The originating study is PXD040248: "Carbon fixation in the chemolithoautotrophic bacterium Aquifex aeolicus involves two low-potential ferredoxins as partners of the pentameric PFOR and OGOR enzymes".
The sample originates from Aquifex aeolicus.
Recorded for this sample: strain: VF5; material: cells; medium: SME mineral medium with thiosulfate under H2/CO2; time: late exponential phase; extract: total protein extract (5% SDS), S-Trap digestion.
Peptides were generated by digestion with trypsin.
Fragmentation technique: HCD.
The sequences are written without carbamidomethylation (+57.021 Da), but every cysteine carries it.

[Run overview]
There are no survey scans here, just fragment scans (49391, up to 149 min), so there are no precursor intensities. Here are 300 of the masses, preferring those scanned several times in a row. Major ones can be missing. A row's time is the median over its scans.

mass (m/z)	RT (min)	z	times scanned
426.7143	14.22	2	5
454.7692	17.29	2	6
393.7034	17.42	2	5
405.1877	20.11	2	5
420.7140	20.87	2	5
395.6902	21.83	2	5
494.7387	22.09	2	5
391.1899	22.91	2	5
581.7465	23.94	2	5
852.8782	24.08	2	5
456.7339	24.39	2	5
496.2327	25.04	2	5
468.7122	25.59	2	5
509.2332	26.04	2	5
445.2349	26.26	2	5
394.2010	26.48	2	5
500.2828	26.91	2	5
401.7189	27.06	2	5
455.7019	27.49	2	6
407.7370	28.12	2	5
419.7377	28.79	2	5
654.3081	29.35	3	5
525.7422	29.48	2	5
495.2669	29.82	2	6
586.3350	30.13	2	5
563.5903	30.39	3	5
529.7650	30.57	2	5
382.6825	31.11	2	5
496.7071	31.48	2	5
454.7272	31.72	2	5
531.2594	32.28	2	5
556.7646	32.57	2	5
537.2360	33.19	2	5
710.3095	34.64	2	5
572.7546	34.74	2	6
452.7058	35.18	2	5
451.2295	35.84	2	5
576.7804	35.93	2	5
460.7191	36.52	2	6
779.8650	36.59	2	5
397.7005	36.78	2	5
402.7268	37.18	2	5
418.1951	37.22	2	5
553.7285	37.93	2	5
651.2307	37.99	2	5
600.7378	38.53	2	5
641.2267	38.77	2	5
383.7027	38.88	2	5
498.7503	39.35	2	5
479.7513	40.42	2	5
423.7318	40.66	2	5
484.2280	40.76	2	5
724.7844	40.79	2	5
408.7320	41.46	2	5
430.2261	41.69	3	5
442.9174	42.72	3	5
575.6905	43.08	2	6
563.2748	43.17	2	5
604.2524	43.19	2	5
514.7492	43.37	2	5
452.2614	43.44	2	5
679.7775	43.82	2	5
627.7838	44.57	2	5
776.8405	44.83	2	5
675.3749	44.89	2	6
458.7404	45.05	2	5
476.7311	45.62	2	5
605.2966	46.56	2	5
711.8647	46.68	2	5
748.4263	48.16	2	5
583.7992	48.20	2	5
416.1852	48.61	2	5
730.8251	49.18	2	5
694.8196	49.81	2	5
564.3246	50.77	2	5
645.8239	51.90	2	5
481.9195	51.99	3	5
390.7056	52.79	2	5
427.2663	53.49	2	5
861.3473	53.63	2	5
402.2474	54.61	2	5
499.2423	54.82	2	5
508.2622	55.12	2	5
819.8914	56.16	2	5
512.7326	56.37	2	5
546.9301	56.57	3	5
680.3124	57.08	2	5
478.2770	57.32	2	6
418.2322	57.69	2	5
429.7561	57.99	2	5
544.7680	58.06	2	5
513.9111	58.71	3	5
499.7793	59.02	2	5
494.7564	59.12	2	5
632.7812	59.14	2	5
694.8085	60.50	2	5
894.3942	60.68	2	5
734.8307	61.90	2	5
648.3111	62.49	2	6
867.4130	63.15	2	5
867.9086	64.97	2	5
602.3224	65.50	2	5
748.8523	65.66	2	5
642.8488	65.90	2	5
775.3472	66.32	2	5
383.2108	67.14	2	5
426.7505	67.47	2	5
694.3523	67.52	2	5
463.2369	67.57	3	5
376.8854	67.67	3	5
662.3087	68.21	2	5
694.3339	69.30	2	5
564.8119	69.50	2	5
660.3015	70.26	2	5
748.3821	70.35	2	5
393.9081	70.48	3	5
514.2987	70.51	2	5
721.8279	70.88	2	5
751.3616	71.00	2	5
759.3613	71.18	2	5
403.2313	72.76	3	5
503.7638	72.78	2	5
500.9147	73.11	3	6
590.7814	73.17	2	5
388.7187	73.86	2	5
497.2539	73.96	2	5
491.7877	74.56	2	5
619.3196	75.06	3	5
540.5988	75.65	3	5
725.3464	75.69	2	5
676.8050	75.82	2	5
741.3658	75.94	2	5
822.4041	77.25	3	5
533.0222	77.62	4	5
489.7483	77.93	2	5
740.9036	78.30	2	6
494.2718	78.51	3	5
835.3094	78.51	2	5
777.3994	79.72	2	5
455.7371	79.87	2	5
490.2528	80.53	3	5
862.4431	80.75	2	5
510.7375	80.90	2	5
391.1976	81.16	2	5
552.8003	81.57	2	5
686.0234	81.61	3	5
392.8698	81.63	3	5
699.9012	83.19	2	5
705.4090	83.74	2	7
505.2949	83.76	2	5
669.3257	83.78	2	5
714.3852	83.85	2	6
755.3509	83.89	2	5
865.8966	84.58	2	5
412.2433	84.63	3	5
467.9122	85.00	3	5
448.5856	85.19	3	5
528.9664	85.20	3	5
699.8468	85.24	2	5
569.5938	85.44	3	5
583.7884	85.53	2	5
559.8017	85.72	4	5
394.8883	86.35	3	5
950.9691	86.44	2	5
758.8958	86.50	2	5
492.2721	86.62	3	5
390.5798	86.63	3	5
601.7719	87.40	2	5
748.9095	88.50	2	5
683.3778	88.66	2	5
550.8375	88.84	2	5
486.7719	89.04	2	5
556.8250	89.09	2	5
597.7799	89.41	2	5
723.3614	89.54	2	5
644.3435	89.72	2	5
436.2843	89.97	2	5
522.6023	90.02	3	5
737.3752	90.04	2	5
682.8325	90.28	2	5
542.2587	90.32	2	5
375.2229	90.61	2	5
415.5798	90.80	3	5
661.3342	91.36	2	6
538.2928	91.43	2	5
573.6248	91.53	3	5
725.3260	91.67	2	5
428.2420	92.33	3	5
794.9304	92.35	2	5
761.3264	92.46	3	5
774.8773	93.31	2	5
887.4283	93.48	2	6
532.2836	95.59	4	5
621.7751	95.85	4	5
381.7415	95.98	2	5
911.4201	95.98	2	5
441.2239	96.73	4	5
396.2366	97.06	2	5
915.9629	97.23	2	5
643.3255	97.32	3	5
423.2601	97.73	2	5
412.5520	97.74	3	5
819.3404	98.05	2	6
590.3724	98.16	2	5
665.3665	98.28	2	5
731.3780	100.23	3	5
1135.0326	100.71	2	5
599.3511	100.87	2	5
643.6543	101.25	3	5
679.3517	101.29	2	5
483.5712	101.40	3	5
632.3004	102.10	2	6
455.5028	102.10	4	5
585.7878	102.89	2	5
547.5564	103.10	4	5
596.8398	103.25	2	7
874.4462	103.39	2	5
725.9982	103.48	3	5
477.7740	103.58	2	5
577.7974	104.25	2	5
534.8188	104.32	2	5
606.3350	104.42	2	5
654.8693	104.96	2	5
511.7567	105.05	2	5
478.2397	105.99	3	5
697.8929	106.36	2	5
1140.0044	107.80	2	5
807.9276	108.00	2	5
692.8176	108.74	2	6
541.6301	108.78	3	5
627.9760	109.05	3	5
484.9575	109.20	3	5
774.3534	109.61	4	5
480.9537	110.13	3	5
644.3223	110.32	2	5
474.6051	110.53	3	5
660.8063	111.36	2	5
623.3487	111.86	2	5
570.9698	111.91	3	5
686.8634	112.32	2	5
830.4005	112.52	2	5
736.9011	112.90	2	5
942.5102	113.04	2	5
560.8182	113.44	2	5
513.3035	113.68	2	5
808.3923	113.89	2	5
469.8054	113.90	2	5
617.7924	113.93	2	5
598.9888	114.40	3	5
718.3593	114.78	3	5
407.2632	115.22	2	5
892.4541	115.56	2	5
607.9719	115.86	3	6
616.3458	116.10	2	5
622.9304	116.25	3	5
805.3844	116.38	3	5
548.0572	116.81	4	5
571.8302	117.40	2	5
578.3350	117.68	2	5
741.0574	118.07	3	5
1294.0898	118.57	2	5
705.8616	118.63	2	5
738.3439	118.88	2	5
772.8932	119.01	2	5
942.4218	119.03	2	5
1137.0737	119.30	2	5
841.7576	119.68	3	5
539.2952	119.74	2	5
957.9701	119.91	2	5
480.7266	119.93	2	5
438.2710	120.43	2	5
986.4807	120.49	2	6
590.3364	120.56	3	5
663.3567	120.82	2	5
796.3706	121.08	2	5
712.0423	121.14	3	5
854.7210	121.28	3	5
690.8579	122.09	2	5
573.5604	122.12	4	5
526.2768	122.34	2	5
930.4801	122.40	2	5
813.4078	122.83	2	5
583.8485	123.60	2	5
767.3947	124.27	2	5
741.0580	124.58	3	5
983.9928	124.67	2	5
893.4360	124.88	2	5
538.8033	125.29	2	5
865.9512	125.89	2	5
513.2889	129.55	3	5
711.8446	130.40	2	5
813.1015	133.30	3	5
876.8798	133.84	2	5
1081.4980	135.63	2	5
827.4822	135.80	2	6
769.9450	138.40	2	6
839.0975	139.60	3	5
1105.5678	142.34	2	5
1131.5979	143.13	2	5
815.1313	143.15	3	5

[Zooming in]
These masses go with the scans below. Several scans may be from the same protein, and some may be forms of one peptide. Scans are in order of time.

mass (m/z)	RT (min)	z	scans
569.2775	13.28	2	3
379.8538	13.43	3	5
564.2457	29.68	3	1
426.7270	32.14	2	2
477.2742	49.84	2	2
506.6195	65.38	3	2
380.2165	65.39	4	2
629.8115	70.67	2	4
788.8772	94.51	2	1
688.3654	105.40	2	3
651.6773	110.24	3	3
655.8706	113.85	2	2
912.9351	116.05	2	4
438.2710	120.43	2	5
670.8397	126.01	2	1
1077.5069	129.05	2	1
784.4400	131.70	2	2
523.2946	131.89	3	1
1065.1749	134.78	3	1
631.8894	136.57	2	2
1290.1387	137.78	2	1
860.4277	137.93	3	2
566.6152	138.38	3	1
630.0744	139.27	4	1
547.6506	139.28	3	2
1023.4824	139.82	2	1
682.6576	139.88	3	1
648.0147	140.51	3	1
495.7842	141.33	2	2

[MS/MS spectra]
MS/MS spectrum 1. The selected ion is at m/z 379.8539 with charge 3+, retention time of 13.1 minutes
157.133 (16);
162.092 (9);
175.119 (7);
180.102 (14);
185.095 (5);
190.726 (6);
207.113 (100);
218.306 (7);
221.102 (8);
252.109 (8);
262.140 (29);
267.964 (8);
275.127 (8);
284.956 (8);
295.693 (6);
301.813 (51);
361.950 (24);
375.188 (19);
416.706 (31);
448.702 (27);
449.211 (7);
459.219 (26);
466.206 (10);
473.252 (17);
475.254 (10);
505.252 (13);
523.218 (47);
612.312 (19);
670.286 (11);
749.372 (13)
Best candidate: GAIM(ox)HHNVDK
Est. probability: 99%
Source protein: Probable S-adenosylmethionine synthase (mat, O67275)
Annotated peaks: y2 262.140, y6²⁺ 375.188, y7-CH4SO²⁺ 416.706, y7²⁺ 448.702, int. HNVD 466.206, y8-CH4SO²⁺ 473.252, y4 475.254, y8²⁺ 505.252, y5 612.312, y6 749.372

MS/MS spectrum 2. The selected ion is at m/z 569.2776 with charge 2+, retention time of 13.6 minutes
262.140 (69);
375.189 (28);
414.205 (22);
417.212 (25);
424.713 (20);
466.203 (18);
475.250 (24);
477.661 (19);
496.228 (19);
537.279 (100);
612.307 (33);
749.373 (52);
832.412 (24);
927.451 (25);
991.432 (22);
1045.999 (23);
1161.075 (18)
Same neutral mass as scan 1, at another charge. The peaks in common include scan 1's y2, y4, y5, y6 and y6²⁺.
Best candidate: GAIM(ox)HHNVDK
Est. probability: 99%
Source protein: Probable S-adenosylmethionine synthase (mat, O67275)
Annotated peaks: y2 262.140, y6²⁺ 375.189, int. HNVD 466.203, y4 475.250, b9²⁺ 496.228, parent-CH4SO²⁺ 537.279, y5 612.307, y6 749.373, y7-CH4SO 832.412, b9-CH4SO 927.451, b9 991.432

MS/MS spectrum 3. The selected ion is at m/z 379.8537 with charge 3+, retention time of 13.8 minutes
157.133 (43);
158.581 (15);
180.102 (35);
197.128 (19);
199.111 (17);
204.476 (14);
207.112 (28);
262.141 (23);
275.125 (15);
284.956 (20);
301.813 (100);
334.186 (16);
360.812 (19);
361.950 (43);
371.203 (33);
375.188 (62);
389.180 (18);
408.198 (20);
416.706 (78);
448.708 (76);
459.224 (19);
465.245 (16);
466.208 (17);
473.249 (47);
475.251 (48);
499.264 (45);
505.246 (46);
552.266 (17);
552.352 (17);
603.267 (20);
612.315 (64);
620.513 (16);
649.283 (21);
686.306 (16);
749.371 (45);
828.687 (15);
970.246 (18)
The same precursor as scan 1. Shared peaks include scan 1's y2, y4, y5, y6, y6²⁺, y7²⁺ and y8²⁺.
Best candidate: GAIM(ox)HHNVDK
Est. probability: 99%
Source protein: Probable S-adenosylmethionine synthase (mat, O67275)
Annotated peaks: y2 262.141, y6²⁺ 375.188, b4 389.180, y7-CH4SO²⁺ 416.706, y7²⁺ 448.708, int. HNVD 466.208, y8-CH4SO²⁺ 473.249, y4 475.251, y8²⁺ 505.246, y5 612.315, y6 749.371

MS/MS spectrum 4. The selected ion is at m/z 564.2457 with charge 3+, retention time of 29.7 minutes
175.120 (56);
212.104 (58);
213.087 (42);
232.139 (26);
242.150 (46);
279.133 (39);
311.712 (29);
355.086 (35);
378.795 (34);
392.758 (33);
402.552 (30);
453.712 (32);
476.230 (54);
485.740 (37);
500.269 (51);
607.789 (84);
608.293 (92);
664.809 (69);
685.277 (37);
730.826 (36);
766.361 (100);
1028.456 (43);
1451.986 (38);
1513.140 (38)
Best candidate: not identified

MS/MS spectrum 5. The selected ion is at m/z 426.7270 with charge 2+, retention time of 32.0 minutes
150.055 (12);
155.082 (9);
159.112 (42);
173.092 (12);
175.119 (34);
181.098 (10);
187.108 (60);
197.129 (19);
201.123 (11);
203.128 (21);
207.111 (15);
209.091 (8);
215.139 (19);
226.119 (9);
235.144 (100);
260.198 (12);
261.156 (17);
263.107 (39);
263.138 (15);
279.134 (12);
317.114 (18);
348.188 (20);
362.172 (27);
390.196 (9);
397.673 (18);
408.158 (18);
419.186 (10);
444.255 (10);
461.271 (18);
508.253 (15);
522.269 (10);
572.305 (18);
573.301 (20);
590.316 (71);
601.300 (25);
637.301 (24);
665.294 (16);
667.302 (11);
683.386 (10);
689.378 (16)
Best candidate: YVELSNK
Est. probability: 99%
Source protein: Anthranilate phosphoribosyltransferase (trpD, O66576)
Annotated peaks: a2 235.144, y2 261.156, b2 263.138, y3 348.188, y4 461.271, y5-H2O 572.305, y5 590.316, y6 689.378

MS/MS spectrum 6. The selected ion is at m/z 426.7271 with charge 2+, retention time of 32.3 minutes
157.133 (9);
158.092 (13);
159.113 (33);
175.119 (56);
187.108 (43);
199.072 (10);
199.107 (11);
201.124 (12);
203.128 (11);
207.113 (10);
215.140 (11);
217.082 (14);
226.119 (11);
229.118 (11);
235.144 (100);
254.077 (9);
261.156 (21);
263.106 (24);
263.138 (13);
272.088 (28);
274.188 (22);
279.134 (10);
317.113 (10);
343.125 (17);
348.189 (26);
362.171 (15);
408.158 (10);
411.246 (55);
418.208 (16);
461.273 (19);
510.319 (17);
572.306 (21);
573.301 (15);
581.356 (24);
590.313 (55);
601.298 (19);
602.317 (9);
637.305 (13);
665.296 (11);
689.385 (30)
The same precursor as scan 5 and at about the same time. The peaks in common include that scan's b2, y2, y3, y4, y5 and y6.
Best candidate: YVELSNK
Est. probability: 99%
Source protein: Anthranilate phosphoribosyltransferase (trpD, O66576)
Annotated peaks: a2 235.144, y2 261.156, b2 263.138, y3 348.189, parent-NH3²⁺ 418.208, y4 461.273, y5-H2O 572.306, y5 590.313, y6 689.385

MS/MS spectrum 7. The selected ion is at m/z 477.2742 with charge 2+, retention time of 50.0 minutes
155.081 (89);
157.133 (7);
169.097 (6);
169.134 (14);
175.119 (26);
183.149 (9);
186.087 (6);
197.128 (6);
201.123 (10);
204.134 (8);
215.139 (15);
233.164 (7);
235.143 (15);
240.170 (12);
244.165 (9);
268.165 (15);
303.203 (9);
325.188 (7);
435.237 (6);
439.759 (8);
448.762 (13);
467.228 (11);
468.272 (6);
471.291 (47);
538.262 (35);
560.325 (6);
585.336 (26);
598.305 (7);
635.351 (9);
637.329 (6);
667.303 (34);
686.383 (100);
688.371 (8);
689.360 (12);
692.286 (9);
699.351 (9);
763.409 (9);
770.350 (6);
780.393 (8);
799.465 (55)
Best candidate: GPLTNPAGVK
Est. probability: 99%
Source protein: Anthranilate phosphoribosyltransferase (trpD, O66576)
Annotated peaks: b2 155.081, int. PA 169.097, int. LT-H2O 197.128, int. LT 215.139, a3 240.170, b3 268.165, y3 303.203, int. PAGV 325.188, y9-H2O²⁺ 439.759, y9²⁺ 448.762, parent-H2O²⁺ 468.272, y5 471.291, y6 585.336, y7 686.383, y8 799.465

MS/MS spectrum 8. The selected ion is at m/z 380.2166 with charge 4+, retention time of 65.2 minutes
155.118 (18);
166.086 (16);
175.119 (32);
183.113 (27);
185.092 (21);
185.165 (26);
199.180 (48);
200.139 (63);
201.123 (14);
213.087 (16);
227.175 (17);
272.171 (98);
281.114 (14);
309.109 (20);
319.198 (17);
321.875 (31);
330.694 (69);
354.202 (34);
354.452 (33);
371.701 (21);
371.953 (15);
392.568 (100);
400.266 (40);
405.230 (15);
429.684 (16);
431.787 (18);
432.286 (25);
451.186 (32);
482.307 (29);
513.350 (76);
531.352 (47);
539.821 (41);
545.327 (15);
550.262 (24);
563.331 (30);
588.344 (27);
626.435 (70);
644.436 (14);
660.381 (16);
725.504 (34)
Best candidate: NLDPDTHVIIKPR
Est. probability: 99%
Source protein: Probable S-adenosylmethionine synthase (mat, O67275)
Annotated peaks: y1 175.119, int. DP-CO 185.092, int. II-CO 199.180, a2 200.139, int. DP 213.087, int. II 227.175, y2 272.171, y8³⁺ 321.875, y10³⁺ 392.568, y3 400.266, y7²⁺ 431.787, y8²⁺ 482.307, y4 513.350, y9²⁺ 539.821, int. PDTHV 550.262, y10²⁺ 588.344, y5 626.435, y6 725.504

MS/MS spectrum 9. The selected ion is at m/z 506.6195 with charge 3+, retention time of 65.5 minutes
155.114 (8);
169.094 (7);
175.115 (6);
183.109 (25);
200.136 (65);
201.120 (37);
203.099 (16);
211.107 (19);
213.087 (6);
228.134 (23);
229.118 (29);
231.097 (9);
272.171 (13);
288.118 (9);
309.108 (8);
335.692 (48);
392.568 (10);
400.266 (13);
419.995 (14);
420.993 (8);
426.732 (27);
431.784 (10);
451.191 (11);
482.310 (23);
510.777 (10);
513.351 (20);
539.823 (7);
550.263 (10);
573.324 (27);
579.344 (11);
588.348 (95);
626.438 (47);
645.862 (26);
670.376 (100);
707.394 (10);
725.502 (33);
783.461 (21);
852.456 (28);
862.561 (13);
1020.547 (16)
The same neutral mass as scan 8, at another charge and at about the same time. Recurring here: scan 8's y4, y5, y6, y7²⁺, y8²⁺, y9²⁺, y10²⁺ and y10³⁺.
Best candidate: NLDPDTHVIIKPR
Est. probability: 99%
Source protein: Probable S-adenosylmethionine synthase (mat, O67275)
Annotated peaks: b2-NH3 211.107, int. DP 213.087, b2 228.134, int. LD 229.118, y2 272.171, y10³⁺ 392.568, y3 400.266, y7²⁺ 431.784, int. PDTH 451.191, y8²⁺ 482.310, y4 513.351, y9²⁺ 539.823, int. PDTHV 550.263, y10-H2O²⁺ 579.344, y10²⁺ 588.348, y5 626.438, y11²⁺ 645.862, y6 725.502, y7 862.561

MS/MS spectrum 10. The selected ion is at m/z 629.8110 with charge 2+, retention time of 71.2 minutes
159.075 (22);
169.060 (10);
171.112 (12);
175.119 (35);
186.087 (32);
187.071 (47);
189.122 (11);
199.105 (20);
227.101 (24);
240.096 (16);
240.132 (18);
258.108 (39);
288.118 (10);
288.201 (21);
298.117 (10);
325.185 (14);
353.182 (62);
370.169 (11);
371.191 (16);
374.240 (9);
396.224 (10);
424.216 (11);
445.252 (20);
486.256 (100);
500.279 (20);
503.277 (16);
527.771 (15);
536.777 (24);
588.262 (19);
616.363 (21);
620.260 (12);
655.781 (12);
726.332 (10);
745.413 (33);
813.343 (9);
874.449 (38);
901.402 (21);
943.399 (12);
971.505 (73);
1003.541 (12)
Best candidate: GETPEEIEGAVK
Est. probability: 99%
Source protein: Anthranilate phosphoribosyltransferase (trpD, O66576)
Annotated peaks: a2 159.075, b2-H2O 169.060, int. AV 171.112, b2 187.071, int. TP 199.105, int. PE 227.101, int. EGA-H2O 240.096, int. EGA 258.108, b3 288.118, int. IEGA 371.191, y4 374.240, y9²⁺ 486.256, y5 503.277, y10-H2O²⁺ 527.771, y10²⁺ 536.777, y6 616.363, y7 745.413, y8 874.449, y9 971.505

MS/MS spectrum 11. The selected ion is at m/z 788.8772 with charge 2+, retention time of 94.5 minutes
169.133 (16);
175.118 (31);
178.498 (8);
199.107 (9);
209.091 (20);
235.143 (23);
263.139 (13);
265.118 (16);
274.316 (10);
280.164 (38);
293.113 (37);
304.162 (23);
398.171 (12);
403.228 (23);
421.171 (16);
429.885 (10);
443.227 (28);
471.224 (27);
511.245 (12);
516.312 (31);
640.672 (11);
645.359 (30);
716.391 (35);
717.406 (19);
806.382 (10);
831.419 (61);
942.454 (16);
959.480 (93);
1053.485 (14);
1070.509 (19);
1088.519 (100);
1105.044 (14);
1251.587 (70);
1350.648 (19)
Best candidate: EPVYEQDAEIVER
Est. probability: 99%
Source protein: Probable S-adenosylmethionine synthase (mat, O67275)
Annotated peaks: y1 175.118, a2 199.107, b2-H2O 209.091, int. VY-CO 235.143, int. VY 263.139, int. YE-CO 265.118, int. YE 293.113, y2 304.162, y3 403.228, int. YEQ 421.171, b4-H2O 471.224, y4 516.312, y5 645.359, y6 716.391, y7 831.419, y8-NH3 942.454, y8 959.480, y9-H2O 1070.509, y9 1088.519, y10 1251.587, y11 1350.648

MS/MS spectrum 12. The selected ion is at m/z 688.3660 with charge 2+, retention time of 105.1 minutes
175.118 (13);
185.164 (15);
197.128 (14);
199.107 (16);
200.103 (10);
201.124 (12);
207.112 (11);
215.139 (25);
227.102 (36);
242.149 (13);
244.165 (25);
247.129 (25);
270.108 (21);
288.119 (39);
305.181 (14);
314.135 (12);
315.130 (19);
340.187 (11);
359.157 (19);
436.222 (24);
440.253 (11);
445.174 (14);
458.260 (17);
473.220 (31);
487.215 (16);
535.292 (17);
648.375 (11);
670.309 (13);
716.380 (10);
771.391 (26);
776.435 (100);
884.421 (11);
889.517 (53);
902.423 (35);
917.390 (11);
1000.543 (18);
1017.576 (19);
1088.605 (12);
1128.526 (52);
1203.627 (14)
Best candidate: ATDAQIGALVMGTK
Est. probability: 99%
Source protein: Anthranilate phosphoribosyltransferase (trpD, O66576)
Annotated peaks: int. AQ 200.103, int. QI 242.149, b3-H2O 270.108, b3 288.119, y3 305.181, int. DAQ 315.130, b4 359.157, y4 436.222, b5 487.215, y5 535.292, y6 648.375, y8 776.435, y9 889.517, y10-NH3 1000.543, y10 1017.576, y11 1088.605
Probable co-eluting peptide: KDITPTDMPELD, 2+, precursor 687.83. Ions: y2 247.129, b4 458.260, y4 473.220, b7 771.391, b8 902.423, y8 917.390, b10 1128.526

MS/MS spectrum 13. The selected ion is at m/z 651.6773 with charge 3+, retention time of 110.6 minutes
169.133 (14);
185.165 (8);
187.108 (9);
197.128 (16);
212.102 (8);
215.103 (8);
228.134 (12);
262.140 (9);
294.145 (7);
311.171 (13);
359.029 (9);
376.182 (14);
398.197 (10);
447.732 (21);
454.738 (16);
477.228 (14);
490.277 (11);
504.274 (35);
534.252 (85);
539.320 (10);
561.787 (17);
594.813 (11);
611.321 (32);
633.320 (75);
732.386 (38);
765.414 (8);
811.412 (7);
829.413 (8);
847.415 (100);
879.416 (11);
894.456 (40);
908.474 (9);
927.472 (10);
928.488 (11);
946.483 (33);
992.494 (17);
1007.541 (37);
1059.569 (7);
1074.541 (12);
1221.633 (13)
Best candidate: VPVKDPEELVDVVGTGGDK
Est. probability: 99%
Source protein: Anthranilate phosphoribosyltransferase (trpD, O66576)
Annotated peaks: a2 169.133, int. VD-CO 187.108, b2 197.128, int. VD 215.103, y2 262.140, y4 376.182, b8²⁺ 447.732, y5 477.228, b9²⁺ 504.274, y6 534.252, b5 539.320, y12²⁺ 594.813, b11²⁺ 611.321, y7 633.320, y8 732.386, b7 765.414, y16²⁺ 829.413, y9 847.415, b8 894.456, y18²⁺ 927.472, y10 946.483, b9 1007.541, y11 1059.569, b11 1221.633

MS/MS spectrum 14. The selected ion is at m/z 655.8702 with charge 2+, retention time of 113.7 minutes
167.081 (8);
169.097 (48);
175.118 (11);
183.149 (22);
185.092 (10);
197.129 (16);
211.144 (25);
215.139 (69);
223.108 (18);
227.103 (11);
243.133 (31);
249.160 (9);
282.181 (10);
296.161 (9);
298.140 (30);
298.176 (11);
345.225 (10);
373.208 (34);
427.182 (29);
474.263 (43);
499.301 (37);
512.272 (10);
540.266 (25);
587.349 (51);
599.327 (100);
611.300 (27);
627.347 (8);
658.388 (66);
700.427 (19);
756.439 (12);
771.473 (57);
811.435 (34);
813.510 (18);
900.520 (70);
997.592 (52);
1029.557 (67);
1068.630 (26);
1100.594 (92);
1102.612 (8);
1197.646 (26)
Best candidate: IPAEELAIEVAR
Est. probability: 99%
Source protein: Probable S-adenosylmethionine synthase (mat, O67275)
Annotated peaks: int. PA 169.097, y1 175.118, a2 183.149, b2 211.144, int. EL-CO 215.139, int. EL 243.133, b3 282.181, int. PAE 298.140, y3 345.225, int. PAEE 427.182, y4 474.263, a5 512.272, b5 540.266, y5 587.349, y11²⁺ 599.327, int. PAEELA 611.300, y6 658.388, y7 771.473, y8 900.520, y9 1029.557, y10 1100.594, y11 1197.646

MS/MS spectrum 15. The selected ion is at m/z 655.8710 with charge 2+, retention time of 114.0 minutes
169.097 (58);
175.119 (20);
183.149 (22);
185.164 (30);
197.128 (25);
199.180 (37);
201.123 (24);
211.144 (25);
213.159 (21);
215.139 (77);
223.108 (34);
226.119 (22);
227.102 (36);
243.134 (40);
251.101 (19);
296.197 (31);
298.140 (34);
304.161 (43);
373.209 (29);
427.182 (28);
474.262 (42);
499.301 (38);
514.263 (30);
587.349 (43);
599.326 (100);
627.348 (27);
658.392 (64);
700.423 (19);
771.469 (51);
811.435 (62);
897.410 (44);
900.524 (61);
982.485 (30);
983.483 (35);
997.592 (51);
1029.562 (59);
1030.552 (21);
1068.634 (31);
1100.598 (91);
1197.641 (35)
Same precursor as scan 14 and at about the same time. Recurring here: scan 14's y5, y6, y7, y8, y9, y10, y11 and y11²⁺.
Best candidate: IPAEELAIEVAR
Est. probability: 99%
Source protein: Probable S-adenosylmethionine synthase (mat, O67275)
Annotated peaks: y1 175.119, a2 183.149, b2 211.144, int. PAE 298.140, int. PAEE 427.182, y4 474.262, y5 587.349, y11²⁺ 599.326, y6 658.392, y7 771.469, y8 900.524, y9 1029.562, y10 1100.598, y11 1197.641

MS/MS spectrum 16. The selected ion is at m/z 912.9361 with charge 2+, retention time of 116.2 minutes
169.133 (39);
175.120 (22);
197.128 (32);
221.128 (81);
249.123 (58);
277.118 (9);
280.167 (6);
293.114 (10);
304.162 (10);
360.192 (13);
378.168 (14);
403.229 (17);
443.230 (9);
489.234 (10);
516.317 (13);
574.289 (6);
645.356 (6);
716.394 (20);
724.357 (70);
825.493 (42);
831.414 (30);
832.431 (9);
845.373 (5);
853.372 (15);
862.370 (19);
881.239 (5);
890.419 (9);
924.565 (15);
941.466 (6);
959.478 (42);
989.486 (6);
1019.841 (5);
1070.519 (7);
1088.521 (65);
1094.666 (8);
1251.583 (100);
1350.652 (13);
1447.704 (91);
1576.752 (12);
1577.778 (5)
Relative to scan 11, this peptide measures about 248.12 Da heavier. The peaks in common include that scan's y4, y5, y6, y7, y8, y9, y10 and y11.
Best candidate: TFEPVYEQDAEIVER
Est. probability: 99%
Source protein: Probable S-adenosylmethionine synthase (mat, O67275)
Annotated peaks: int. PV-CO 169.133, y1 175.120, int. PV 197.128, a2 221.128, b2 249.123, int. FE 277.118, int. YE 293.114, y2 304.162, int. PVY 360.192, b3 378.168, y3 403.229, int. EPVY 489.234, y4 516.317, b5 574.289, y5 645.356, y6 716.394, y12²⁺ 724.357, y7 831.414, y8-H2O 941.466, y8 959.478, y9-H2O 1070.519, y9 1088.521, y10 1251.583, y11 1350.652, y12 1447.704, y13 1576.752

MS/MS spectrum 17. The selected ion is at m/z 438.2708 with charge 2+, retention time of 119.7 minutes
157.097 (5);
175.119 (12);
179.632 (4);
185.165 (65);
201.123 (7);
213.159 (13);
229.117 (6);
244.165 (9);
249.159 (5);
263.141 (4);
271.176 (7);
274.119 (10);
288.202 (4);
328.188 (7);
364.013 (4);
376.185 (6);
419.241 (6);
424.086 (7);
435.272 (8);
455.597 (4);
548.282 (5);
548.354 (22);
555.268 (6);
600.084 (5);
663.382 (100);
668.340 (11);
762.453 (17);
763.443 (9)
Best candidate: LVDLFLR
Est. probability: 99%
Source protein: Probable S-adenosylmethionine synthase (mat, O67275)
Annotated peaks: y1 175.119, a2 185.165, int. DL-CO 201.123, b2 213.159, int. DL 229.117, y2-NH3 271.176, y2 288.202, b3 328.188, int. DLF 376.185, y3 435.272, y4 548.354, y5 663.382, y6 762.453

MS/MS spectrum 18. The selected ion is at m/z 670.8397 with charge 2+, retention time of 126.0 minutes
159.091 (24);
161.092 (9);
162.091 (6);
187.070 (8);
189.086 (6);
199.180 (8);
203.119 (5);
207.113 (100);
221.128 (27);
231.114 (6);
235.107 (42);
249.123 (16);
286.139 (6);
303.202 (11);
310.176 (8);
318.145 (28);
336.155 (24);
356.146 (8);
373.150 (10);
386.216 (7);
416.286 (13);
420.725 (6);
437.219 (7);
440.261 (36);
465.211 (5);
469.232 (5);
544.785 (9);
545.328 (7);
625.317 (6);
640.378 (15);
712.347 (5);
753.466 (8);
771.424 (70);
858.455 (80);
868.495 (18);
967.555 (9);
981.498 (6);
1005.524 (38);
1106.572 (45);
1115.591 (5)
Best candidate: SFTFSPEELGVK
Est. probability: 99%
Source protein: Anthranilate phosphoribosyltransferase (trpD, O66576)
Annotated peaks: a2 207.113, int. FT-CO 221.128, int. FT-H2O 231.114, b2 235.107, int. FT 249.123, y3 303.202, b3-H2O 318.145, b3 336.155, int. PEE 356.146, y7²⁺ 386.216, y4 416.286, y8-H2O²⁺ 420.725, b4-H2O 465.211, int. PEEL 469.232, y10-H2O²⁺ 544.785, y5 545.328, int. PEELGV 625.317, y7 771.424, y8 858.455, y9 1005.524, y10 1106.572

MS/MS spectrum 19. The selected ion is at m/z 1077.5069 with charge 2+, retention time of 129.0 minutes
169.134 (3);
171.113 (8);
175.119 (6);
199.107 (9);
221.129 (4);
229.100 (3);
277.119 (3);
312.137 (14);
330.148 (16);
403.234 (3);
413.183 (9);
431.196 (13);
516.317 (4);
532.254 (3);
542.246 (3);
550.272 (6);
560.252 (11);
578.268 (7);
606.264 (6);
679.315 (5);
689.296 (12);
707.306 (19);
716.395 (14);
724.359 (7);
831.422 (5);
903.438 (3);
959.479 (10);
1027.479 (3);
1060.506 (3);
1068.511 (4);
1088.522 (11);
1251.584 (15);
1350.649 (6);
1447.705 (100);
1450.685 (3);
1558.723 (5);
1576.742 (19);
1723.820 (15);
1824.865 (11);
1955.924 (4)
Relative to scan 16, this peptide measures about 329.14 Da heavier. The peaks in common include scan 16's y7, y8, y9, y10, y11, y12, y12²⁺ and y13. Moved by the same mass: scan 16's b2 to 578.268 (b5 here), b3 to 707.306 (b6 here), b5 to 903.438 (b8 here).
Best candidate: TPMTFEPVYEQDAEIVER
Est. probability: 99%
Source protein: Probable S-adenosylmethionine synthase (mat, O67275)
Annotated peaks: a2 171.113, y1 175.119, b2 199.107, int. PM 229.100, int. FE 277.119, b3-H2O 312.137, b3 330.148, y3 403.234, b4-H2O 413.183, b4 431.196, y4 516.317, a5 550.272, b5-H2O 560.252, b5 578.268, a6 679.315, b6-H2O 689.296, b6 707.306, y6 716.395, y12²⁺ 724.359, y7 831.422, b8 903.438, y8 959.479, parent-H2O²⁺ 1068.511, y9 1088.522, y10 1251.584, y11 1350.649, y12 1447.705, y13-H2O 1558.723, y13 1576.742, y14 1723.820, y15 1824.865, y16 1955.924

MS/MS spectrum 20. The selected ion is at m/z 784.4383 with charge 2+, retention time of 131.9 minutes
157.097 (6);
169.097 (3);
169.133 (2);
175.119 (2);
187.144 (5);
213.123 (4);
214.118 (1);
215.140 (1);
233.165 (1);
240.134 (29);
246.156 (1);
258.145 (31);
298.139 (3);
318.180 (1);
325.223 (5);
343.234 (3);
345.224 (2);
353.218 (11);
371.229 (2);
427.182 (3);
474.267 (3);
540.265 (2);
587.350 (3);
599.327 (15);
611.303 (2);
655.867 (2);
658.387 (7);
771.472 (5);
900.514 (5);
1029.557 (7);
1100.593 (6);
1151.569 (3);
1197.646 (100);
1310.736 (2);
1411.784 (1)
Against scan 15, this peptide measures about 257.13 Da heavier. Recurring here: that scan's y5, y6, y7, y8, y9, y10, y11 and y11²⁺.
Best candidate: GVTIPAEELAIEVAR
Est. probability: 99%
Source protein: Probable S-adenosylmethionine synthase (mat, O67275)
Annotated peaks: b2 157.097, int. PA 169.097, y1 175.119, int. TI-CO 187.144, int. TI 215.140, b3-H2O 240.134, y2 246.156, b3 258.145, int. PAE 298.139, a4 343.234, y3 345.224, b4-H2O 353.218, b4 371.229, int. PAEE 427.182, y4 474.267, int. PAEEL 540.265, y5 587.350, y11²⁺ 599.327, int. PAEELA 611.303, y12²⁺ 655.867, y6 658.387, y7 771.472, y8 900.514, y9 1029.557, y10 1100.593, y11 1197.646, y12 1310.736, y13 1411.784

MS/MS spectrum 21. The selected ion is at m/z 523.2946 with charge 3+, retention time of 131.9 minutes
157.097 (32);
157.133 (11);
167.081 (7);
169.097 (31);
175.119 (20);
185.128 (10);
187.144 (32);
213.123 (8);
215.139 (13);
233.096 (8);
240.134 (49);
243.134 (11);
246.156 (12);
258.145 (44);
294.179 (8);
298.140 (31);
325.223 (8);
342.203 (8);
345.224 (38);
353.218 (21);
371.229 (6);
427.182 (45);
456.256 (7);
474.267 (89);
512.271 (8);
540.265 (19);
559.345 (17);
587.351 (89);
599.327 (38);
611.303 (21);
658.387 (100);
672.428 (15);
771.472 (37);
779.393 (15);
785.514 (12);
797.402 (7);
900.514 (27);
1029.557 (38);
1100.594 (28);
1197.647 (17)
Same neutral mass as scan 20, at another charge and at about the same time. Recurring here: that scan's y5, y6, y7, y8, y9, y10, y11 and y11²⁺.
Best candidate: GVTIPAEELAIEVAR
Est. probability: 99%
Source protein: Probable S-adenosylmethionine synthase (mat, O67275)
Annotated peaks: b2 157.097, int. LA-CO 157.133, int. PA 169.097, y1 175.119, int. LA 185.128, int. TI-CO 187.144, int. TI 215.139, b3-H2O 240.134, int. EL 243.134, y2 246.156, b3 258.145, y5²⁺ 294.179, int. PAE 298.140, int. IEV 342.203, y3 345.224, b4-H2O 353.218, b4 371.229, int. PAEE 427.182, y4-H2O 456.256, y4 474.267, int. PAEEL 540.265, y5 587.351, y11²⁺ 599.327, int. PAEELA 611.303, y6 658.387, y7 771.472, b8-H2O 779.393, b8 797.402, y8 900.514, y9 1029.557, y10 1100.594, y11 1197.647

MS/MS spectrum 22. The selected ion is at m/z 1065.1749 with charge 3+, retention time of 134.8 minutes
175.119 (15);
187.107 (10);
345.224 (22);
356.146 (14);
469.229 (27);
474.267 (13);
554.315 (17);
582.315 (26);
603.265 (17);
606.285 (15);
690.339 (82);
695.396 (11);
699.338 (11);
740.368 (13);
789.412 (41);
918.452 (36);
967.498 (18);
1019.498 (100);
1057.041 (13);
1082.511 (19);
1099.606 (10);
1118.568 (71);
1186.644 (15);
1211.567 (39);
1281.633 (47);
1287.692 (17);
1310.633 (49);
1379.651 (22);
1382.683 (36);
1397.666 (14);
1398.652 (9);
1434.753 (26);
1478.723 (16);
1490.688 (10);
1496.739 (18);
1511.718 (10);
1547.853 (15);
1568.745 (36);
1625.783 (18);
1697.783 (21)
Best candidate: AFVVHGEGGIDEVSVEGETYVTEVSEEGIR
Est. probability: 99%
Source protein: Anthranilate phosphoribosyltransferase (trpD, O66576)
Annotated peaks: y1 175.119, int. VS 187.107, y3 345.224, y4 474.267, b12²⁺ 606.285, y6 690.339, b14²⁺ 699.338, b7 740.368, y7 789.412, y8 918.452, b10 967.498, y9 1019.498, y10 1118.568, b12 1211.567, y11 1281.633, b13 1310.633, b14-H2O 1379.651, y12 1382.683, b14 1397.666, b15-H2O 1478.723, b15 1496.739, y13 1511.718, y14 1568.745, b16 1625.783, y15 1697.783

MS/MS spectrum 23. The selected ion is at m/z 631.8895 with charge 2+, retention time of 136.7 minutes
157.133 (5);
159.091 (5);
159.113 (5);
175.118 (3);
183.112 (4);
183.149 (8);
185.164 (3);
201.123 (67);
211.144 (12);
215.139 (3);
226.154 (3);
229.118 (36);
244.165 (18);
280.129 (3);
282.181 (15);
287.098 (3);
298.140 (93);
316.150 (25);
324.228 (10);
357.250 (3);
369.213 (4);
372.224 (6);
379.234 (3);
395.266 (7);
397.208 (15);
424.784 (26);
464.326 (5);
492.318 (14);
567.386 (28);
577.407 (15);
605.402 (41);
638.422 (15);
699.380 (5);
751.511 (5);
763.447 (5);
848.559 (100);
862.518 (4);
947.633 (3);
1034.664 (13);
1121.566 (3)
Best candidate: none found

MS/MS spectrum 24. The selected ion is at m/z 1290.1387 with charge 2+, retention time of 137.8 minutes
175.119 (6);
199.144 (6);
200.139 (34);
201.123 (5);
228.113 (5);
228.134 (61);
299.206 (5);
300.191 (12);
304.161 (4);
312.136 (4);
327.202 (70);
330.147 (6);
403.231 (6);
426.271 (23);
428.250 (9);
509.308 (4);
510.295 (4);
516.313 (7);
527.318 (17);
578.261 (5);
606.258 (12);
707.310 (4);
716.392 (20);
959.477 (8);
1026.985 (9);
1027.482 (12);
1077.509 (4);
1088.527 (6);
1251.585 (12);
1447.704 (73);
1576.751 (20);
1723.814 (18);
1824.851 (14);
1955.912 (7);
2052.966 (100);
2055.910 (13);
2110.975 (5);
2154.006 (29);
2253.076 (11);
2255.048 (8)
Against scan 19, this peptide measures about 425.26 Da heavier. The peaks in common include that scan's y8, y9, y10, y12, y13, y14, y15 and y16.
Best candidate: NIVVTPMTFEPVYEQDAEIVER
Est. probability: 99%
Source protein: Probable S-adenosylmethionine synthase (mat, O67275)
Annotated peaks: y1 175.119, int. VV 199.144, a2 200.139, int. VT 201.123, b2 228.134, a3 299.206, int. VVT 300.191, y2 304.161, int. TPM-H2O 312.136, b3 327.202, int. TPM 330.147, y3 403.231, b4 426.271, b5-H2O 509.308, b5-NH3 510.295, y4 516.313, b5 527.318, int. PMTFE 606.258, y6 716.392, y8 959.477, y17²⁺ 1026.985, y17²⁺+i 1027.482, y18²⁺ 1077.509, y9 1088.527, y10 1251.585, y12 1447.704, y13 1576.751, y14 1723.814, y15 1824.851, y16 1955.912, y17 2052.966, y18 2154.006, y19 2253.076

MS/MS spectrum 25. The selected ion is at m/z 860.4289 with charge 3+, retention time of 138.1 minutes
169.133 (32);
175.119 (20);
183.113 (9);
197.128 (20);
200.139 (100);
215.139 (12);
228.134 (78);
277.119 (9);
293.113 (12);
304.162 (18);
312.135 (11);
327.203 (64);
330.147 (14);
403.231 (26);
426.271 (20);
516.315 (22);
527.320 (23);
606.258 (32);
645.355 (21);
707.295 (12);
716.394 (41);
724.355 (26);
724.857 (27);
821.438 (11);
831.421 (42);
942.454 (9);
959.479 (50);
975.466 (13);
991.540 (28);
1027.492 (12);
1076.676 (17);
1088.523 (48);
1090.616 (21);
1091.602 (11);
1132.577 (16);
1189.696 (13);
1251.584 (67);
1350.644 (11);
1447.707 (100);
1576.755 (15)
The same neutral mass as scan 24, in a different charge state and at about the same time. Recurring here: scan 24's y3, y4, y6, y8, y9, y10, y12 and y13.
Best candidate: NIVVTPMTFEPVYEQDAEIVER
Est. probability: 99%
Source protein: Probable S-adenosylmethionine synthase (mat, O67275)
Annotated peaks: int. PV-CO 169.133, y1 175.119, int. PV 197.128, a2 200.139, b2 228.134, int. FE 277.119, int. YE 293.113, y2 304.162, int. TPM-H2O 312.135, b3 327.203, int. TPM 330.147, y3 403.231, b4 426.271, y4 516.315, b5 527.320, int. PMTFE 606.258, y5 645.355, y6 716.394, y12²⁺ 724.355, y12²⁺+i 724.857, y7 831.421, y8-NH3 942.454, y8 959.479, y9 1088.523, b10 1132.577, y10 1251.584, y11 1350.644, y12 1447.707, y13 1576.755

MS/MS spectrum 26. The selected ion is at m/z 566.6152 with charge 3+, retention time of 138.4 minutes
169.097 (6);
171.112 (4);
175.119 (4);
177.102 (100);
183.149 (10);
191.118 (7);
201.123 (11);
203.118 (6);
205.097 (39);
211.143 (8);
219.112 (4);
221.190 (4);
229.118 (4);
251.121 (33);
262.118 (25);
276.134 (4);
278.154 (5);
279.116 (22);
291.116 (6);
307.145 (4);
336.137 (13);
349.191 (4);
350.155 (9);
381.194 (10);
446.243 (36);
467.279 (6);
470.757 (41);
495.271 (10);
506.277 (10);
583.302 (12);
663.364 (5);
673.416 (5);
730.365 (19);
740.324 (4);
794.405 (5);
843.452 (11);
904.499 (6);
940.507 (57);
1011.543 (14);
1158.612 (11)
Best candidate: GFGFMFAPLFHPAMK
Est. probability: 99%
Source protein: Anthranilate phosphoribosyltransferase (trpD, O66576)
Annotated peaks: int. AP 169.097, a2 177.102, int. PL-CO 183.149, int. FA-CO 191.118, b2 205.097, int. PL 211.143, int. FA 219.112, int. FM-CO 251.121, b3 262.118, y2 278.154, int. FM 279.116, int. GFM 336.137, y3 349.191, int. MFA 350.155, y4 446.243, y8²⁺ 470.757, int. PLFH 495.271, y9²⁺ 506.277, y5 583.302, int. PLFHPA 663.364, y6 730.365, b7-H2O 740.324, y7 843.452, y8 940.507, y9 1011.543, y10 1158.612

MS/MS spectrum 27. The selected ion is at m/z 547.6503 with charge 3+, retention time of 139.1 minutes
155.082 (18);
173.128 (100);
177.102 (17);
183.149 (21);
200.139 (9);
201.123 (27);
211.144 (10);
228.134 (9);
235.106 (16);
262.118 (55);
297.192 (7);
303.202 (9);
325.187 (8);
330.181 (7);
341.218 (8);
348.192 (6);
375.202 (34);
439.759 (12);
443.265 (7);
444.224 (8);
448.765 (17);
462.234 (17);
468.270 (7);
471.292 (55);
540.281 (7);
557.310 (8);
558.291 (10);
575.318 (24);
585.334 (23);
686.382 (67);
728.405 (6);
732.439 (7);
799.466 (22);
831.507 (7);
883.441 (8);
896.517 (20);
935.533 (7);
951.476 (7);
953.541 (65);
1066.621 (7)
Compared with scan 7, the neutral mass is about 687.40 Da heavier. Recurring here: scan 7's y3, y5, y6, y7, y8 and y9²⁺.
Best candidate: SIFNLIGPLTNPAGVK
Est. probability: 99%
Source protein: Anthranilate phosphoribosyltransferase (trpD, O66576)
Annotated peaks: int. GP 155.082, a2 173.128, int. PL-CO 183.149, int. NL-CO 200.139, b2 201.123, int. PL 211.144, int. NL 228.134, int. FN 262.118, y3 303.202, int. PAGV 325.187, b3-H2O 330.181, int. NLI 341.218, b3 348.192, int. IFN 375.202, y9-H2O²⁺ 439.759, b4-H2O 444.224, y9²⁺ 448.765, b4 462.234, y10-H2O²⁺ 468.270, y5 471.292, b5-H2O 557.310, b5-NH3 558.291, b5 575.318, y6 585.334, y7 686.382, y8 799.466, y9 896.517, y10-H2O 935.533, y10 953.541, y11 1066.621

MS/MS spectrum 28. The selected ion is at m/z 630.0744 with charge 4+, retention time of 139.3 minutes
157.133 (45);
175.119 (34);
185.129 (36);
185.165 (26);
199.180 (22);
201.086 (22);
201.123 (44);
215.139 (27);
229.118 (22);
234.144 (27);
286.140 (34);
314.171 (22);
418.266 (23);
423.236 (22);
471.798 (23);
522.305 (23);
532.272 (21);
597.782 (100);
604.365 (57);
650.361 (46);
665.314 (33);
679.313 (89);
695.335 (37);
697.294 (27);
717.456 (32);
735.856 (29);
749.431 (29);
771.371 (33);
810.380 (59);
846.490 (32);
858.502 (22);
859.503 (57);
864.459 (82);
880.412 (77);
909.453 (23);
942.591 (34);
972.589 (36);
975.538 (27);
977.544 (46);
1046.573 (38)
Best candidate: KGIGHPDTICDYLAEELSVALSK selected as M+1
Est. probability: 90%
Source protein: Probable S-adenosylmethionine synthase (mat, O67275)
Annotated peaks: y4-NH3²⁺ 201.123, y2 234.144, int. LAE 314.171, y4 418.266, b11²⁺ 597.782, y6 604.365, b12²⁺ 679.313, y7 717.456, b13²⁺ 735.856, b14²⁺ 771.371, y8 846.490, y9 975.538, y10 1046.573

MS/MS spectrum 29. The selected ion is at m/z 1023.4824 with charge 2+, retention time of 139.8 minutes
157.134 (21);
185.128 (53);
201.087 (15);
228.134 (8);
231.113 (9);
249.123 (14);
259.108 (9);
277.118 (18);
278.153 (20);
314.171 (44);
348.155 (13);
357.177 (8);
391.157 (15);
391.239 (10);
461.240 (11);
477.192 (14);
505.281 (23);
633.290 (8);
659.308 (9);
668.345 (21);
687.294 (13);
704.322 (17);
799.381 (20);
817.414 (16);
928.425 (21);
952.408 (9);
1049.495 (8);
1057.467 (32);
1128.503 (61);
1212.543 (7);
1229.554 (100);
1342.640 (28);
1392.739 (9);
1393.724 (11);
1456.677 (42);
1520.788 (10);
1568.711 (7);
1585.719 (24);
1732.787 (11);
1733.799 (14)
Best candidate: IAEFENLTAEEMYNLMK
Est. probability: 99%
Source protein: Anthranilate phosphoribosyltransferase (trpD, O66576)
Annotated peaks: a2 157.134, b2 185.128, int. AE 201.087, int. NL 228.134, int. EF-CO 249.123, int. EF-H2O 259.108, int. EF 277.118, y2 278.153, b3 314.171, int. AEF 348.155, int. ENL 357.177, y3 391.239, b4 461.240, y4 505.281, y5 668.345, b6-NH3 687.294, b6 704.322, y6 799.381, b7 817.414, y7 928.425, y8 1057.467, y9 1128.503, y10-NH3 1212.543, y10 1229.554, y11 1342.640, y12 1456.677, y13-NH3 1568.711, y13 1585.719, y14 1732.787, y14+i 1733.799

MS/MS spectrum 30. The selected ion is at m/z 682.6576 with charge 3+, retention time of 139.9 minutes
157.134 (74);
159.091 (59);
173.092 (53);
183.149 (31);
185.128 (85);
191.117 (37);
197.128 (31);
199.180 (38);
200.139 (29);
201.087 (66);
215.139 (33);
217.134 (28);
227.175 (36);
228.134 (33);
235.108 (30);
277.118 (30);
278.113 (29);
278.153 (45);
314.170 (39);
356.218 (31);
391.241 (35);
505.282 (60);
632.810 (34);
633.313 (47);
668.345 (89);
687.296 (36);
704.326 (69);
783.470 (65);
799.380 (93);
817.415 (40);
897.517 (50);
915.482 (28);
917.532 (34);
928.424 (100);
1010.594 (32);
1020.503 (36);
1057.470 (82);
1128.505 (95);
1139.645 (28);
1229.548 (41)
Same neutral mass as scan 29, at another charge and at about the same time. Recurring here: that scan's y3, y4, y5, y6, y7, y8, y9 and y10.
Best candidate: IAEFENLTAEEMYNLMK
Est. probability: 99%
Source protein: Anthranilate phosphoribosyltransferase (trpD, O66576)
Annotated peaks: a2 157.134, int. TA 173.092, b2 185.128, int. LT-H2O 197.128, int. NL-CO 200.139, int. AE 201.087, int. LT 215.139, int. NL 228.134, int. EF 277.118, int. YN 278.113, y2 278.153, b3 314.170, y3 391.241, y4 505.282, y5 668.345, b6-NH3 687.296, b6 704.326, y6 799.380, b7 817.415, y7 928.424, y8 1057.470, y9 1128.505, y10 1229.548

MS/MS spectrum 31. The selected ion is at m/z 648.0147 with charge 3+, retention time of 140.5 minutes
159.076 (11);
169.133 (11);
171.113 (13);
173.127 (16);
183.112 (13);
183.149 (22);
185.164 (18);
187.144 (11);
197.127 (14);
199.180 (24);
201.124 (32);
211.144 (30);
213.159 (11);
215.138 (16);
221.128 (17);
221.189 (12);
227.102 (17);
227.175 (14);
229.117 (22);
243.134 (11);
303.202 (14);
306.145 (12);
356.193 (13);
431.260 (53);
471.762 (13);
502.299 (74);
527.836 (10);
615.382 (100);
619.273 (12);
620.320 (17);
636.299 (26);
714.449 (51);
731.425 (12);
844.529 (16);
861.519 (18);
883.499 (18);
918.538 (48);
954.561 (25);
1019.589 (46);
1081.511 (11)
Best candidate: SSTFNVSTVTGFVLAGAGVK
Est. probability: 90%
Source protein: Anthranilate phosphoribosyltransferase (trpD, O66576)
Annotated peaks: int. TG 159.076, int. TV-CO 173.127, int. TV-H2O 183.112, int. VL-CO 185.164, int. TV 201.124, int. VL 213.159, y3 303.202, int. TGF 306.145, y5 431.260, y6 502.299, y7 615.382, b6-NH3 619.273, b6 636.299, y8 714.449, y9 861.519, y10 918.538, y11 1019.589, b11 1081.511

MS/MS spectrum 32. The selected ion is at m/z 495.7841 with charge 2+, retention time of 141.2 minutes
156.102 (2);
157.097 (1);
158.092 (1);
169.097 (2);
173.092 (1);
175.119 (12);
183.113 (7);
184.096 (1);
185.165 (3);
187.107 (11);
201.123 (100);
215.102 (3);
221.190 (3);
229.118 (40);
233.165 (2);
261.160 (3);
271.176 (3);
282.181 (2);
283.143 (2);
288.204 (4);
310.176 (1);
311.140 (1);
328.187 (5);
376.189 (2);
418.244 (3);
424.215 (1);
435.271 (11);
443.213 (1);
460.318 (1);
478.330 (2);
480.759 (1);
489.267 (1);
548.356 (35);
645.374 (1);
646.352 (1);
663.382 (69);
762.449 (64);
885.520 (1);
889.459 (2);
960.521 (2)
Compared with scan 17, the neutral mass is about 115.03 Da heavier. Shared peaks include scan 17's y1, y2, y3, y4, y5 and y6. Moved by the same mass: that scan's b2 to 328.187 (b3 here), b3 to 443.213 (b4 here).
Best candidate: DLVDLFLR
Est. probability: 99%
Source protein: Probable S-adenosylmethionine synthase (mat, O67275)
Annotated peaks: y1-NH3 158.092, y1 175.119, int. VD-CO 187.107, a2 201.123, int. VD 215.102, b2 229.118, int. LF-CO 233.165, int. LF 261.160, y2-NH3 271.176, y2 288.204, b3-H2O 310.176, b3 328.187, int. DLF 376.189, y3-NH3 418.244, y3 435.271, b4 443.213, int. DLFL 489.267, y4 548.356, y5-H2O 645.374, y5-NH3 646.352, y5 663.382, y6 762.449

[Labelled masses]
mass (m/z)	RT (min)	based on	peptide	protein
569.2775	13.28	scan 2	GAIM(ox)HHNVDK	mat
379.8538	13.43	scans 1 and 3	GAIM(ox)HHNVDK	mat
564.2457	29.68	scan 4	unknown	-
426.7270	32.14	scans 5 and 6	YVELSNK	trpD
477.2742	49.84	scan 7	GPLTNPAGVK	trpD
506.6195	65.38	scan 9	NLDPDTHVIIKPR	mat
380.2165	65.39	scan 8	NLDPDTHVIIKPR	mat
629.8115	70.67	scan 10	GETPEEIEGAVK	trpD
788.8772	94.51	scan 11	EPVYEQDAEIVER	mat
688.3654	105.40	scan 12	ATDAQIGALVMGTK	trpD
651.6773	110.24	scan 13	VPVKDPEELVDVVGTGGDK	trpD
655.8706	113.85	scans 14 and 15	IPAEELAIEVAR	mat
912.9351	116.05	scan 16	TFEPVYEQDAEIVER	mat
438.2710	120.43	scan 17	LVDLFLR	mat
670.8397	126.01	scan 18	SFTFSPEELGVK	trpD
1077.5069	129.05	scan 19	TPMTFEPVYEQDAEIVER	mat
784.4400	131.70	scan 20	GVTIPAEELAIEVAR	mat
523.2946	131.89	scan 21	GVTIPAEELAIEVAR	mat
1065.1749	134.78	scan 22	AFVVHGEGGIDEVSVEGETYVTEVSEEGIR	trpD
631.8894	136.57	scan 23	unknown	-
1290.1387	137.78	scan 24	NIVVTPMTFEPVYEQDAEIVER	mat
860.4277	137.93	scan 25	NIVVTPMTFEPVYEQDAEIVER	mat
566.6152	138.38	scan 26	GFGFMFAPLFHPAMK	trpD
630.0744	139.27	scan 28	KGIGHPDTICDYLAEELSVALSK selected as M+1	mat
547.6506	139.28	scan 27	SIFNLIGPLTNPAGVK	trpD
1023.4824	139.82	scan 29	IAEFENLTAEEMYNLMK	trpD
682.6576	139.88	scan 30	IAEFENLTAEEMYNLMK	trpD
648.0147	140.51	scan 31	SSTFNVSTVTGFVLAGAGVK	trpD
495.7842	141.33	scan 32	DLVDLFLR	mat

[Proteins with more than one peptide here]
- Scans 1, 2, 3, 8, 9, 11, 14, 15, 16, 17, 19, 20, 21, 24, 25, 28 and 32: 11 peptides of Probable S-adenosylmethionine synthase (mat, O67275). These scans cover residues 3-47, 54-63, 98-112, 121-133 and 140-147 of its 400 residues.
- Scans 5, 6, 7, 10, 12, 13, 18, 22, 26, 27, 29, 30 and 31: 11 peptides of Anthranilate phosphoribosyltransferase (trpD, O66576). These scans cover residues 11-27, 34-47, 50-61, 70-108, 149-163, 176-191, 218-259 and 333-339 of its 340 residues.